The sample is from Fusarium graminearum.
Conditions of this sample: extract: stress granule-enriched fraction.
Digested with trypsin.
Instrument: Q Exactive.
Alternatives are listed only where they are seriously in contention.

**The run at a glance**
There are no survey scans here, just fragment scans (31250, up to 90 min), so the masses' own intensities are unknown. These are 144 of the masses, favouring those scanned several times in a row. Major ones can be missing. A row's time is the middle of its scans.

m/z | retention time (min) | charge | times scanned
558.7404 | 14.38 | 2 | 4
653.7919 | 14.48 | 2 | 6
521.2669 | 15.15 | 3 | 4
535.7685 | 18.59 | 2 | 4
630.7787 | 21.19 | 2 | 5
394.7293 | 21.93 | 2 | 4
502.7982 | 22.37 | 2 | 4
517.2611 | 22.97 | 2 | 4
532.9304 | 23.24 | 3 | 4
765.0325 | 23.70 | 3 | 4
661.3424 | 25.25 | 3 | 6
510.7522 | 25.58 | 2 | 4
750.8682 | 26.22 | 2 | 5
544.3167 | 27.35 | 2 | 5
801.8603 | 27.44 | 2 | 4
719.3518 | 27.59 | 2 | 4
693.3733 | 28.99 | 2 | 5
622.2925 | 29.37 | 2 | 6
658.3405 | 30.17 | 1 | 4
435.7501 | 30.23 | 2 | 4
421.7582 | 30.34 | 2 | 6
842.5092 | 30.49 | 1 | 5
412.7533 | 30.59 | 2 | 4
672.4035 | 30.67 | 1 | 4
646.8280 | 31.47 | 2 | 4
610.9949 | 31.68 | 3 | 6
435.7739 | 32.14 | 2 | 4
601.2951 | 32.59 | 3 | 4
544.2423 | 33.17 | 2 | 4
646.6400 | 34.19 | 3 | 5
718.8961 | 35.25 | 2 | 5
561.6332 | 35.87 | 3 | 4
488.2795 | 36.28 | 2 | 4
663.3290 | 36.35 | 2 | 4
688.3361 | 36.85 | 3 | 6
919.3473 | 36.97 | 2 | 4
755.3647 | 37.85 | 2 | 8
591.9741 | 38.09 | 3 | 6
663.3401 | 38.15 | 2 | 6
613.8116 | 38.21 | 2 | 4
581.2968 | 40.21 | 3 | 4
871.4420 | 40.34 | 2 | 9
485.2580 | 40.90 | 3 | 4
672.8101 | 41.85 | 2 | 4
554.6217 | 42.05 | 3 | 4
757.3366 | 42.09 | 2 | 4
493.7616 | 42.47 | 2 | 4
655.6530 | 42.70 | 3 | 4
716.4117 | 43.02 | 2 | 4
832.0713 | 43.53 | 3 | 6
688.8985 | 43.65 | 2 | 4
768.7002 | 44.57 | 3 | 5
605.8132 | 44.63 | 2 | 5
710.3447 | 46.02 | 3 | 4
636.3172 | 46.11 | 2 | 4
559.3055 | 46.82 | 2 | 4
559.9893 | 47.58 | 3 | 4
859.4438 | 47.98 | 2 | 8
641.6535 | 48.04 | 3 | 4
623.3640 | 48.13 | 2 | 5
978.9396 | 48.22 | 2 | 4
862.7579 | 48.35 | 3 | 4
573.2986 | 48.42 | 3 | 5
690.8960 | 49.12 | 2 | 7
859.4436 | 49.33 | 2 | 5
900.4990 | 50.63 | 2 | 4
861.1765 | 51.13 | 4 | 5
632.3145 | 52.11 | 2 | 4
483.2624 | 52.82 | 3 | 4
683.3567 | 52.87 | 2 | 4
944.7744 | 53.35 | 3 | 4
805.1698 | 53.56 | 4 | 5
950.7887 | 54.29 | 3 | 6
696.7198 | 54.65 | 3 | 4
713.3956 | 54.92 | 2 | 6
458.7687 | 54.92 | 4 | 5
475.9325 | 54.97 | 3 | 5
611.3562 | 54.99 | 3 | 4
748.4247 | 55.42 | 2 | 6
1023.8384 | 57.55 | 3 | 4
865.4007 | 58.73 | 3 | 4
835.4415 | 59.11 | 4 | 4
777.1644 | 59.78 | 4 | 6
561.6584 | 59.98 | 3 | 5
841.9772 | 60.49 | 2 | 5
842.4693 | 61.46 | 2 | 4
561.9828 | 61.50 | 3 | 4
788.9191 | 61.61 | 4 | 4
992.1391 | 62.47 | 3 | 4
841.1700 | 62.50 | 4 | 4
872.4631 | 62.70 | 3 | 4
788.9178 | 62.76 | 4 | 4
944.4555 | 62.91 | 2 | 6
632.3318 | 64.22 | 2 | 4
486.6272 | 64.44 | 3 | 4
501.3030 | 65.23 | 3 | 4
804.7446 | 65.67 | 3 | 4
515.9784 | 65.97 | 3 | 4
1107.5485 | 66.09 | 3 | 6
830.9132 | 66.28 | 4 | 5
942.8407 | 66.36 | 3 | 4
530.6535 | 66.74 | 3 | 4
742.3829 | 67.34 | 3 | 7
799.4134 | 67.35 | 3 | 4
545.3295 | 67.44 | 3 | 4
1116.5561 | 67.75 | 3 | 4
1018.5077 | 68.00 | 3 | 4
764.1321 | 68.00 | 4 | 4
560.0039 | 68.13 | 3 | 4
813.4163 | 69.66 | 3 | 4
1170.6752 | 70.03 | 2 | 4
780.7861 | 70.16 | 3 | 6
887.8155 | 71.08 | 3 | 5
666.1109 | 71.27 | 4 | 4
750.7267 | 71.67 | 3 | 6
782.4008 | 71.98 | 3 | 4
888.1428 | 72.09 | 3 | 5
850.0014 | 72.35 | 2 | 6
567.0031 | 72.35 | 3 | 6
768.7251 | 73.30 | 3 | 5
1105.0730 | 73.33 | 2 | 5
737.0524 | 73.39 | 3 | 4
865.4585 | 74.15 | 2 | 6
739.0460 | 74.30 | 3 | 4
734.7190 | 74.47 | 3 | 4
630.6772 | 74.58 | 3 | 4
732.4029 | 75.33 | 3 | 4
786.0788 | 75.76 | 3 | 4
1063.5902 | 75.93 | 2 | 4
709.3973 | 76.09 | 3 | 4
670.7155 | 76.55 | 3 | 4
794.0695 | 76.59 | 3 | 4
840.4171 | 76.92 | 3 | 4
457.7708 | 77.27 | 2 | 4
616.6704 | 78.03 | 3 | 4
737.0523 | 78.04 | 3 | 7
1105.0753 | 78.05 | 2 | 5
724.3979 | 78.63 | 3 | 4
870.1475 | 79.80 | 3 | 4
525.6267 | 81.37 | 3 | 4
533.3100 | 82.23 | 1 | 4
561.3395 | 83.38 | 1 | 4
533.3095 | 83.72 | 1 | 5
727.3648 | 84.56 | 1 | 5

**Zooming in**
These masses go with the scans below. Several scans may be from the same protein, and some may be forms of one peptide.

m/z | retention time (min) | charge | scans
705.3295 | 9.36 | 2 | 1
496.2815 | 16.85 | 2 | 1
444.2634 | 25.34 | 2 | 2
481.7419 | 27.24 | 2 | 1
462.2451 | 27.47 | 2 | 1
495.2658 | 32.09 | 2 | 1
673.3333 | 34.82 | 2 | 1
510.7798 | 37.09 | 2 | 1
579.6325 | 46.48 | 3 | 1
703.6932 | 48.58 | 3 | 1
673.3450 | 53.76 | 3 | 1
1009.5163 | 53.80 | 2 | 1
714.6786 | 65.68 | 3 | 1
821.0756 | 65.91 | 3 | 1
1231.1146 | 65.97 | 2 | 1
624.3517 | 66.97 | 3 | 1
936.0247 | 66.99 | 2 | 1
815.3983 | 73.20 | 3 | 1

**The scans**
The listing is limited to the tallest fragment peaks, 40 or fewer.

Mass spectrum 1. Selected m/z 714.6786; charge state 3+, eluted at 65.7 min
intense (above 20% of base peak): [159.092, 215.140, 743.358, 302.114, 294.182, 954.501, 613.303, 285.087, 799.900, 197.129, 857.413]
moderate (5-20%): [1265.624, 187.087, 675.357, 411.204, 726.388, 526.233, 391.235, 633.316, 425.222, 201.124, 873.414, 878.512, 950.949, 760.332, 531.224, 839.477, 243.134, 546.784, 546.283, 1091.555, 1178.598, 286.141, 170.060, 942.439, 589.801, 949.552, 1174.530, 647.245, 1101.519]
Best candidate: ELWDLGYSSHDIISTMFK [0.99]
Ions assigned: 159.092 immonium W, 201.124 int IS, 215.140 a2, 243.134 b2, 286.141 int DLG, 294.182 y2, 302.114 int WD, 411.204 b3-H2O, 425.222 y3, 526.233 b4-H2O, 546.283 y9^2+, 546.784 y9^2+ isotope, 589.801 y10^2+, 613.303 y5, 633.316 y11^2+, 726.388 y6, 743.358 y13^2+, 799.900 y14^2+, 839.477 y7, 857.413 y15^2+, 954.501 y8, 1091.555 y9, 1178.598 y10, 1265.624 y11

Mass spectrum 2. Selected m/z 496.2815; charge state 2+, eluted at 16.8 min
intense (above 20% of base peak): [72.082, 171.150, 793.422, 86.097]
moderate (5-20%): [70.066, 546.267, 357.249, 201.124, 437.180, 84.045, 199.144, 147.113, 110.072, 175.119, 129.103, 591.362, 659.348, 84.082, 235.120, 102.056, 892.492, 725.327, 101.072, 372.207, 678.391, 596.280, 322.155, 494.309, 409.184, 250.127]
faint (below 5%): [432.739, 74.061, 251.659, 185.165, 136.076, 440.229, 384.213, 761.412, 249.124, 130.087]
Best candidate: VVDSPHPIK [0.99]
Ions assigned: 70.066 immonium P, 72.082 immonium V, 84.082 immonium K-NH3, 86.097 immonium L/I, 110.072 immonium H, 129.103 y1-H2O, 130.087 y1-NH3, 147.113 y1, 171.150 a2, 199.144 b2, 235.120 int PH, 357.249 y3, 437.180 int DSPH, 494.309 y4, 591.362 y5, 678.391 y6, 793.422 y7, 892.492 y8

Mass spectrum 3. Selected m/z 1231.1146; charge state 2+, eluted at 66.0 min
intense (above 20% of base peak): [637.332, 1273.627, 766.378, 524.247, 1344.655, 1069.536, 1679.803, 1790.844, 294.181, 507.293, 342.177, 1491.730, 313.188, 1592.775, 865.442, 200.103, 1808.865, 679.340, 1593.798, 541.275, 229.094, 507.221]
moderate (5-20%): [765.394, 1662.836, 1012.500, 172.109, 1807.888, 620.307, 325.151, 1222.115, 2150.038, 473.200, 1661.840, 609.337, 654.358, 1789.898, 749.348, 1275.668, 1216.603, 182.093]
Best candidate: QAINNLQSTFAGFGFVSGDNVFK [0.99]
Ions assigned: 172.109 a2, 182.093 b2-H2O, 200.103 b2, 229.094 int NN, 294.181 y2, 313.188 b3, 342.177 int INN, 507.293 y4, 524.247 b5-NH3, 541.275 b5, 637.332 b6-NH3, 654.358 b6, 679.340 y6, 749.348 y7-NH3, 765.394 b7-NH3, 766.378 y7, 865.442 y8, 1012.500 y9, 1069.536 y10, 1216.603 y11, 1222.115 parent-H2O^2+, 1273.627 y12, 1344.655 y13, 1491.730 y14, 1592.775 y15, 1679.803 y16, 1790.844 y17-NH3, 1807.888 y17, 2150.038 b21-H2O

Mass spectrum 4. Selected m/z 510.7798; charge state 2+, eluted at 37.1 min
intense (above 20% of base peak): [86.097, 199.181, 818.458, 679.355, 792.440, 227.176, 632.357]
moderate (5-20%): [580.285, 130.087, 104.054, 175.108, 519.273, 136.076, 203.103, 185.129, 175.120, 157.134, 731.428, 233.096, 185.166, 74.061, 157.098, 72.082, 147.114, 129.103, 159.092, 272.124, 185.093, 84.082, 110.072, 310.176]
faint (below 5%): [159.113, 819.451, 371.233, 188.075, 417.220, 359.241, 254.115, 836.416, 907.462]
Best candidate: TTSVLC(cam)LAR [0.99]
Ions assigned: 72.082 immonium V, 74.061 a1, 86.097 immonium L/I, 157.134 int LA-CO, 175.108 a2, 175.120 y1, 185.093 b2-H2O, 185.129 int LA, 203.103 b2, 272.124 b3-H2O, 359.241 y3, 519.273 y4, 632.357 y5, 731.428 y6, 818.458 y7
Further peaks fit a co-eluting peptide: LLIVYQNR [z=2] - 227.176 b2, 417.220 y3, 580.285 y4, 679.355 y5, 792.440 y6

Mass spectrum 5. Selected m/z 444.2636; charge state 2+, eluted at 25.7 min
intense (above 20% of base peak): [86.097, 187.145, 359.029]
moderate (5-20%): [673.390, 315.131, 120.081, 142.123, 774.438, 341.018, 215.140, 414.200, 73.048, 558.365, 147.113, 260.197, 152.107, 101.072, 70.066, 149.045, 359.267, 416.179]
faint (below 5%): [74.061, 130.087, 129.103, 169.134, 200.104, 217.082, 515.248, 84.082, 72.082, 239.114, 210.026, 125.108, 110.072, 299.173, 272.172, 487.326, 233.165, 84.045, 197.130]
Best candidate: LTDAQVLK [0.99]
Ions assigned: 72.082 immonium V, 74.061 immonium T, 84.045 immonium Q-NH3, 84.082 immonium K-NH3, 86.097 immonium L/I, 101.072 immonium Q, 129.103 y1-H2O, 130.087 y1-NH3, 147.113 y1, 187.145 a2, 197.130 b2-H2O, 200.104 int AQ, 215.140 b2, 217.082 int TD, 260.197 y2, 299.173 int AQV, 315.131 int DAQ, 359.267 y3, 414.200 int DAQV, 416.179 int TDAQ, 487.326 y4, 558.365 y5, 673.390 y6, 774.438 y7

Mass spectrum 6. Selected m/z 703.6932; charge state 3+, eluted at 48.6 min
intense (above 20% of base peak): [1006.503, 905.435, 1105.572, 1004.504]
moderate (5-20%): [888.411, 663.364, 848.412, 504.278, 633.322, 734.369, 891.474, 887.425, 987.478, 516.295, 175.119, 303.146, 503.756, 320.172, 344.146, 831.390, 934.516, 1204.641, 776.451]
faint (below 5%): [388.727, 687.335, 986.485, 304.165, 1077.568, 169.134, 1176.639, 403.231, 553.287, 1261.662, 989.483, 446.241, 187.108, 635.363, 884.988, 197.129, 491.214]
Best candidate: YRPVFLDDVVGNTETVER [0.99]
Ions assigned: 169.134 int PV-CO, 175.119 y1, 197.129 int PV, 303.146 b2-NH3, 304.165 y2, 320.172 b2, 344.146 int LDD, 388.727 b6^2+, 403.231 y3, 446.241 b7^2+, 491.214 int FLDD, 503.756 b8^2+, 504.278 y4, 516.295 b4, 553.287 b9^2+, 633.322 y5, 635.363 a5, 663.364 b5, 687.335 int PVFLDD, 734.369 y6, 776.451 b6, 831.390 y7-NH3, 848.412 y7, 887.425 y8-H2O, 888.411 y8-NH3, 891.474 b7, 905.435 y8, 986.485 y9-H2O, 987.478 y9-NH3, 989.483 b8-NH3, 1004.504 y9, 1006.503 b8, 1077.568 a9, 1105.572 b9, 1176.639 a10, 1204.641 b10, 1261.662 b11

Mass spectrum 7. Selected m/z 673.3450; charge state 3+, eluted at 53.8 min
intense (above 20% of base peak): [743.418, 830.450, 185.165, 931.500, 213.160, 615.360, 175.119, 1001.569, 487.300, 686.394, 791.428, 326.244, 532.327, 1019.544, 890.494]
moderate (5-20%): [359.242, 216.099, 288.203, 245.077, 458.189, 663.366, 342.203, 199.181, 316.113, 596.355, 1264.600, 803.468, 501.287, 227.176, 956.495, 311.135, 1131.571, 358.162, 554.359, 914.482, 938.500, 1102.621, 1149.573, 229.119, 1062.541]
Best candidate: LVILDEADSMTSGAQQALR [0.99]
Ions assigned: 175.119 y1, 185.165 a2, 199.181 int IL-CO, 213.160 b2, 216.099 int SGA, 227.176 int IL, 229.119 int LD, 245.077 int DE, 288.203 y2, 316.113 int DEA, 326.244 b3, 342.203 int ILD, 358.162 int LDE, 359.242 y3, 487.300 y4, 554.359 b5, 615.360 y5, 686.394 y6, 743.418 y7, 830.450 y8, 931.500 y9, 956.495 b9, 1062.541 y10, 1131.571 y11-H2O, 1149.573 y11, 1264.600 y12

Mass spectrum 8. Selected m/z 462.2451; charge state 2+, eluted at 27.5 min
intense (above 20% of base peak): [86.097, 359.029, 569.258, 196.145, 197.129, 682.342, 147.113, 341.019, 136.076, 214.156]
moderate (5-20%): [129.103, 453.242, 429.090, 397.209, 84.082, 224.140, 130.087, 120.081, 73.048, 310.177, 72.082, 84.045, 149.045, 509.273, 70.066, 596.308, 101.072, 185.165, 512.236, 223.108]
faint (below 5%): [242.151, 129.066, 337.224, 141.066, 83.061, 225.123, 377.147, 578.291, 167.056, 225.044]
Best candidate: QLLGDSYK [0.99]
Ions assigned: 84.045 immonium Q-NH3, 84.082 immonium K-NH3, 86.097 immonium L/I, 101.072 a1, 129.103 y1-H2O, 130.087 y1-NH3, 136.076 immonium Y, 147.113 y1, 214.156 a2, 224.140 b2-H2O, 225.123 b2-NH3, 242.151 b2, 310.177 y2, 337.224 b3-H2O, 397.209 y3, 453.242 parent-H2O^2+, 509.273 b5-H2O, 512.236 y4, 569.258 y5, 596.308 b6-H2O, 682.342 y6

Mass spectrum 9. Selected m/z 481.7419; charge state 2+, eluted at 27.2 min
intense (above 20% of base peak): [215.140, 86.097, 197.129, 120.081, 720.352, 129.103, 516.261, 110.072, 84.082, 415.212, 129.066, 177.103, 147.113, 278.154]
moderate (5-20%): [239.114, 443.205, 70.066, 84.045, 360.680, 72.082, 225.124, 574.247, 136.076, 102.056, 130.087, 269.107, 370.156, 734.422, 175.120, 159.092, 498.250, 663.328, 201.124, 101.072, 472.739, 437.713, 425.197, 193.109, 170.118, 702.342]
Best candidate: EIGFTHMK [0.99]
Ions assigned: 84.045 immonium E-H2O, 84.082 immonium K-NH3, 86.097 immonium L/I, 102.056 a1, 110.072 immonium H, 120.081 immonium F, 129.103 y1-H2O, 130.087 y1-NH3, 147.113 y1, 215.140 a2, 225.124 b2-H2O, 239.114 int TH, 269.107 int HM, 278.154 y2, 360.680 y6^2+, 370.156 int THM, 415.212 y3, 443.205 int GFTH, 472.739 parent-H2O^2+, 498.250 y4-H2O, 516.261 y4, 663.328 y5, 702.342 y6-H2O, 720.352 y6

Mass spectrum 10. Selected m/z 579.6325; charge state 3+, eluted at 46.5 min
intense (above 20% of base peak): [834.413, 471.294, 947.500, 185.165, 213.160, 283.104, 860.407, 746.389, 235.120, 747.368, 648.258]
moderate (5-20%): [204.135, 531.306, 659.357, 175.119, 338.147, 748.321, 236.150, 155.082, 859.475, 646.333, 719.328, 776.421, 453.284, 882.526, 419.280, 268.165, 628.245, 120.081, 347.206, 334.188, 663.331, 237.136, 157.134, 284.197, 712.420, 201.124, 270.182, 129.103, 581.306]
Best candidate: EGNMPHVIISGMPGIGK [0.90]
Ions assigned: 129.103 y1-H2O, 204.135 y2, 236.150 y5^2+, 268.165 int PGI, 283.104 b3-H2O, 334.188 int PHV, 471.294 y5, 648.258 b6-H2O, 659.357 y7, 746.389 y8, 859.475 y9, 860.407 b8-H2O

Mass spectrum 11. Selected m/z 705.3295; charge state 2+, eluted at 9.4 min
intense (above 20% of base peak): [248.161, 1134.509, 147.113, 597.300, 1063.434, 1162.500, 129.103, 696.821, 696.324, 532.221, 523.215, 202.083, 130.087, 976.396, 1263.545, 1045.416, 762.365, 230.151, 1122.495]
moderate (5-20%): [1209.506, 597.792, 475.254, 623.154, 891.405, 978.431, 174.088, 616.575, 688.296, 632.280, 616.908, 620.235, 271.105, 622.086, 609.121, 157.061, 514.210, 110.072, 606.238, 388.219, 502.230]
Best candidate: SEERGESSNSVTK [0.99]
Ions assigned: 129.103 y1-H2O, 130.087 y1-NH3, 147.113 y1, 174.088 int SN-CO, 202.083 int SN, 230.151 y2-H2O, 248.161 y2, 502.230 b4, 523.215 b10-H2O^2+, 532.221 b10^2+, 597.300 y11^2+, 632.280 b12^2+, 688.296 b6, 696.324 parent-H2O^2+, 696.821 parent-NH3^2+, 891.405 y9-NH3, 976.396 b9, 1045.416 b10-H2O, 1063.434 b10, 1134.509 a11, 1162.500 b11, 1263.545 b12

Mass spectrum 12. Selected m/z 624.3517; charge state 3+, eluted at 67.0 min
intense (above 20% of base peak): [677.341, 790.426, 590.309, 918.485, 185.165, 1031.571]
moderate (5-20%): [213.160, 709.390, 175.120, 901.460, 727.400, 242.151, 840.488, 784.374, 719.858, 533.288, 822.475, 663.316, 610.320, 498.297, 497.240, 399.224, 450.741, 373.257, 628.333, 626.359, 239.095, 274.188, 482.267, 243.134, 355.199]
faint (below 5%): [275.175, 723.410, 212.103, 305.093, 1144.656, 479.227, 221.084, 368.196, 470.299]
Best candidate: VLEGVQTLLQLSGC(cam)VVR [0.99]
Ions assigned: 175.120 y1, 185.165 a2, 213.160 b2, 242.151 int LQ, 243.134 int LE, 274.188 y2, 305.093 int SGC(cam), 373.257 y3, 399.224 b4, 450.741 y8-H2O^2+, 470.299 a5, 498.297 b5, 533.288 y4, 590.309 y5, 677.341 y6, 709.390 b7-H2O, 727.400 b7, 790.426 y7, 822.475 b8-H2O, 840.488 b8, 901.460 y8-NH3, 918.485 y8, 1031.571 y9, 1144.656 y10

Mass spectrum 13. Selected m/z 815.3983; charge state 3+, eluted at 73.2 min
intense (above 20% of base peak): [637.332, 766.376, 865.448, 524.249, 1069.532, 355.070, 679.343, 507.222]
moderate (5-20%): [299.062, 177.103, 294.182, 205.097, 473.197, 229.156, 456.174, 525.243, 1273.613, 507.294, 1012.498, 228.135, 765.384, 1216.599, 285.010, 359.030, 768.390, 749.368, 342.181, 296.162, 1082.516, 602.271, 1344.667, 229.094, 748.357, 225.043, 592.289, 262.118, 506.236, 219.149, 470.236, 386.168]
Against scan 3, the neutral mass is about 17.04 Da lighter. Shared peaks include that scan's y4, y6, y7, y8, y10, y11, y12 and y13.
Best candidate: (pyro)-QAINNLQSTFAGFGFVSGDNVFK [0.99]
Ions assigned: 177.103 int GF-CO, 205.097 int GF, 228.135 int IN, 229.094 int NN, 262.118 int GFG, 294.182 y2, 296.162 b3, 342.181 int INN, 386.168 int GDNV, 470.236 int NNLQ, 506.236 b5-H2O, 507.222 b5-NH3, 507.294 y4, 524.249 b5, 637.332 b6, 679.343 y6, 748.357 b7-NH3, 765.384 b7, 766.376 y7, 865.448 y8, 1069.532 y10, 1216.599 y11, 1273.613 y12, 1344.667 y13

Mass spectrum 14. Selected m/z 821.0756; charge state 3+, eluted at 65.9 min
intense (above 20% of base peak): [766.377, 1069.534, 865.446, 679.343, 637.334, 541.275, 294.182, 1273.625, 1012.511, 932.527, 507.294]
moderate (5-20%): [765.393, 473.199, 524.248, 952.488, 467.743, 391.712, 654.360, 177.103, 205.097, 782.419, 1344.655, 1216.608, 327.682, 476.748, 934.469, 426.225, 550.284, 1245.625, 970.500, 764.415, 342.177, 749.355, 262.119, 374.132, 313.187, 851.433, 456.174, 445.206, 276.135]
The same neutral mass as scan 3, at another charge and at about the same time. Recurring here: scan 3's y6, y7, y8, y9, y10, y11, y12 and y13.
Best candidate: QAINNLQSTFAGFGFVSGDNVFK [0.99]
Ions assigned: 177.103 int GF-CO, 205.097 int GF, 262.119 int GFG, 276.135 int FAG, 294.182 y2, 313.187 b3, 342.177 int INN, 374.132 int SGDN, 507.294 y4, 524.248 b5-NH3, 541.275 b5, 637.334 b6-NH3, 654.360 b6, 679.343 y6, 749.355 y7-NH3, 764.415 b7-H2O, 765.393 b7-NH3, 766.377 y7, 782.419 b7, 851.433 b8-H2O, 865.446 y8, 952.488 b9-H2O, 970.500 b9, 1012.511 y9, 1069.534 y10, 1216.608 y11, 1245.625 b12, 1273.625 y12, 1344.655 y13

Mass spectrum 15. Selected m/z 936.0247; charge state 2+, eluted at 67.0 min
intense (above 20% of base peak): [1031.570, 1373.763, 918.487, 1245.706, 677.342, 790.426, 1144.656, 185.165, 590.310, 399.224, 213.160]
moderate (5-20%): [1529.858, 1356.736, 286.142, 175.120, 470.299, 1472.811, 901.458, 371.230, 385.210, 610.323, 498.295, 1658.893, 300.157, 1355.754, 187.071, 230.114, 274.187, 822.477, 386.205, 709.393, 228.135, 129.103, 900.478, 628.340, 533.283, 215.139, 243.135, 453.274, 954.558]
Same neutral mass as scan 12, in a different charge state and at about the same time. The peaks in common include that scan's y2, y4, y5, y6, y7, y8, y9 and y10.
Best candidate: VLEGVQTLLQLSGC(cam)VVR [0.99]
Ions assigned: 175.120 y1, 185.165 a2, 187.071 int EG, 213.160 b2, 215.139 int TL, 228.135 int VQ, 230.114 int QT, 243.135 int LE, 274.187 y2, 286.142 int EGV, 300.157 int LEG, 371.230 a4, 386.205 int GVQT, 399.224 b4, 470.299 a5, 498.295 b5, 533.283 y4, 590.310 y5, 677.342 y6, 709.393 b7-H2O, 790.426 y7, 822.477 b8-H2O, 900.478 y8-H2O, 901.458 y8-NH3, 918.487 y8, 1031.570 y9, 1144.656 y10, 1245.706 y11, 1355.754 y12-H2O, 1356.736 y12-NH3, 1373.763 y12, 1529.858 y14, 1658.893 y15

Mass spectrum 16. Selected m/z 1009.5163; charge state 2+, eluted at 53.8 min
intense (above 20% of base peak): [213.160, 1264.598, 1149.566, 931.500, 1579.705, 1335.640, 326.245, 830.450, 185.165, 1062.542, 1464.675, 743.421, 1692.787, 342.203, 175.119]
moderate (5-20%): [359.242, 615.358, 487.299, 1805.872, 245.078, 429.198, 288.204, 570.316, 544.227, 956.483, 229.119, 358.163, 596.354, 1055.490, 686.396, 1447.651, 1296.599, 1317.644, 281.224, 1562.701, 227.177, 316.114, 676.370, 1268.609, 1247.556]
Same neutral mass as scan 7, in a different charge state and at about the same time. The peaks in common include scan 7's y5, y6, y7, y8, y9, y10, y11 and y12.
Best candidate: LVILDEADSMTSGAQQALR [0.99]
Ions assigned: 175.119 y1, 185.165 a2, 213.160 b2, 227.177 int IL, 229.119 int LD, 245.078 int DE, 288.204 y2, 316.114 int DEA, 326.245 b3, 342.203 int ILD, 358.163 int LDE, 359.242 y3, 429.198 int LDEA, 487.299 y4, 615.358 y5, 686.396 y6, 743.421 y7, 830.450 y8, 931.500 y9, 1062.542 y10, 1149.566 y11, 1264.598 y12, 1335.640 y13, 1447.651 y14-NH3, 1464.675 y14, 1579.705 y15, 1692.787 y16, 1805.872 y17

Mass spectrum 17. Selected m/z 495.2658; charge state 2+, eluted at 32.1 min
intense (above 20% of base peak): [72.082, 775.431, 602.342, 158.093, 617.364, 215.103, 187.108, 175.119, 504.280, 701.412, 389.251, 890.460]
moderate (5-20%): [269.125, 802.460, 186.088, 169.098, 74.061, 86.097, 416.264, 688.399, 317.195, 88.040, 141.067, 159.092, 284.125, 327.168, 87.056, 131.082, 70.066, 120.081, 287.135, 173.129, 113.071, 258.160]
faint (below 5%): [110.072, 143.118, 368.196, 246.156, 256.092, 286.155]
Best candidate: VDSALDTLR [0.99]
Ions assigned: 72.082 immonium V, 74.061 immonium T, 86.097 immonium L/I, 88.040 immonium D, 158.093 y1-NH3, 175.119 y1, 187.108 a2, 215.103 b2, 284.125 b3-H2O, 389.251 y3, 504.280 y4, 617.364 y5, 688.399 y6, 775.431 y7, 890.460 y8

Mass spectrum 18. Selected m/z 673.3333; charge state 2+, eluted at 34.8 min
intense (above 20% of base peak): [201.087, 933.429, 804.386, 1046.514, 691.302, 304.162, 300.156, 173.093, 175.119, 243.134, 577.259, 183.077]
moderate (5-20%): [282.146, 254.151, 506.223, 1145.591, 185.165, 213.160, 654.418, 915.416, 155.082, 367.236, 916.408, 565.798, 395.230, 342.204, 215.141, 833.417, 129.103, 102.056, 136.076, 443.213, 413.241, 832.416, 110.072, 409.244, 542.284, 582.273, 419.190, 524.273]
Best candidate: EAVLELNASDER [0.99]
Ions assigned: 102.056 a1, 173.093 a2, 175.119 y1, 183.077 b2-H2O, 185.165 int VL-CO, 201.087 b2, 213.160 int VL, 215.141 int LE-CO, 243.134 int LE, 282.146 b3-H2O, 300.156 b3, 304.162 y2, 342.204 int VLE, 395.230 b4-H2O, 413.241 b4, 419.190 y3, 506.223 y4, 524.273 b5-H2O, 542.284 b5, 577.259 y5, 691.302 y6, 804.386 y7, 915.416 y8-H2O, 916.408 y8-NH3, 933.429 y8, 1046.514 y9, 1145.591 y10

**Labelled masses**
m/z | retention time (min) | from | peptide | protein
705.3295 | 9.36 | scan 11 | SEERGESSNSVTK | AAA+ ATPase domain-containing protein (A0A4U9FGH5)
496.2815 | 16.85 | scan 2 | VVDSPHPIK | AAA+ ATPase domain-containing protein (A0A4U9FGH5)
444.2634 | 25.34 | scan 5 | LTDAQVLK | AAA+ ATPase domain-containing protein (A0A4U9FGH5)
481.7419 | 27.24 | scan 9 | EIGFTHMK | AAA+ ATPase domain-containing protein (A0A4U9FGH5)
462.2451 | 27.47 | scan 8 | QLLGDSYK | AAA+ ATPase domain-containing protein (A0A4U9FGH5)
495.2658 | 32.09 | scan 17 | VDSALDTLR | AAA+ ATPase domain-containing protein (A0A4U9FGH5)
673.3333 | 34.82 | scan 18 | EAVLELNASDER | AAA+ ATPase domain-containing protein (A0A4U9FGH5)
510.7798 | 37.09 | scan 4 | TTSVLC(cam)LAR | AAA+ ATPase domain-containing protein (A0A4U9FGH5)
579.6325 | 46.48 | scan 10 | EGNMPHVIISGMPGIGK | AAA+ ATPase domain-containing protein (A0A4U9FGH5)
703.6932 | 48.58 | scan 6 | YRPVFLDDVVGNTETVER | AAA+ ATPase domain-containing protein (A0A4U9FGH5)
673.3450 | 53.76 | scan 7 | LVILDEADSMTSGAQQALR | AAA+ ATPase domain-containing protein (A0A4U9FGH5)
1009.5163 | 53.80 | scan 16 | LVILDEADSMTSGAQQALR | AAA+ ATPase domain-containing protein (A0A4U9FGH5)
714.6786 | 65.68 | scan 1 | ELWDLGYSSHDIISTMFK | AAA+ ATPase domain-containing protein (A0A4U9FGH5)
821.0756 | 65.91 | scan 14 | QAINNLQSTFAGFGFVSGDNVFK | AAA+ ATPase domain-containing protein (A0A4U9FGH5)
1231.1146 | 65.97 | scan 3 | QAINNLQSTFAGFGFVSGDNVFK | AAA+ ATPase domain-containing protein (A0A4U9FGH5)
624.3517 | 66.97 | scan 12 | VLEGVQTLLQLSGC(cam)VVR | AAA+ ATPase domain-containing protein (A0A4U9FGH5)
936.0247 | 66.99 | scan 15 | VLEGVQTLLQLSGC(cam)VVR | AAA+ ATPase domain-containing protein (A0A4U9FGH5)
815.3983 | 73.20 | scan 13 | (pyro)-QAINNLQSTFAGFGFVSGDNVFK | AAA+ ATPase domain-containing protein (A0A4U9FGH5)

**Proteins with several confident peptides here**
- Scans 1, 2, 3, 4, 5, 6, 7, 8, 9, 10, 11, 12, 13, 14, 15, 16, 17 and 18: 14 peptides of AAA+ ATPase domain-containing protein (FUG_LOCUS122170, A0A4U9FGH5, Gibberella zeae). These scans cover residues 6-18, 39-56, 63-108, 134-152, 190-197, 228-259, 272-298 and 317-341 of its 354 residues.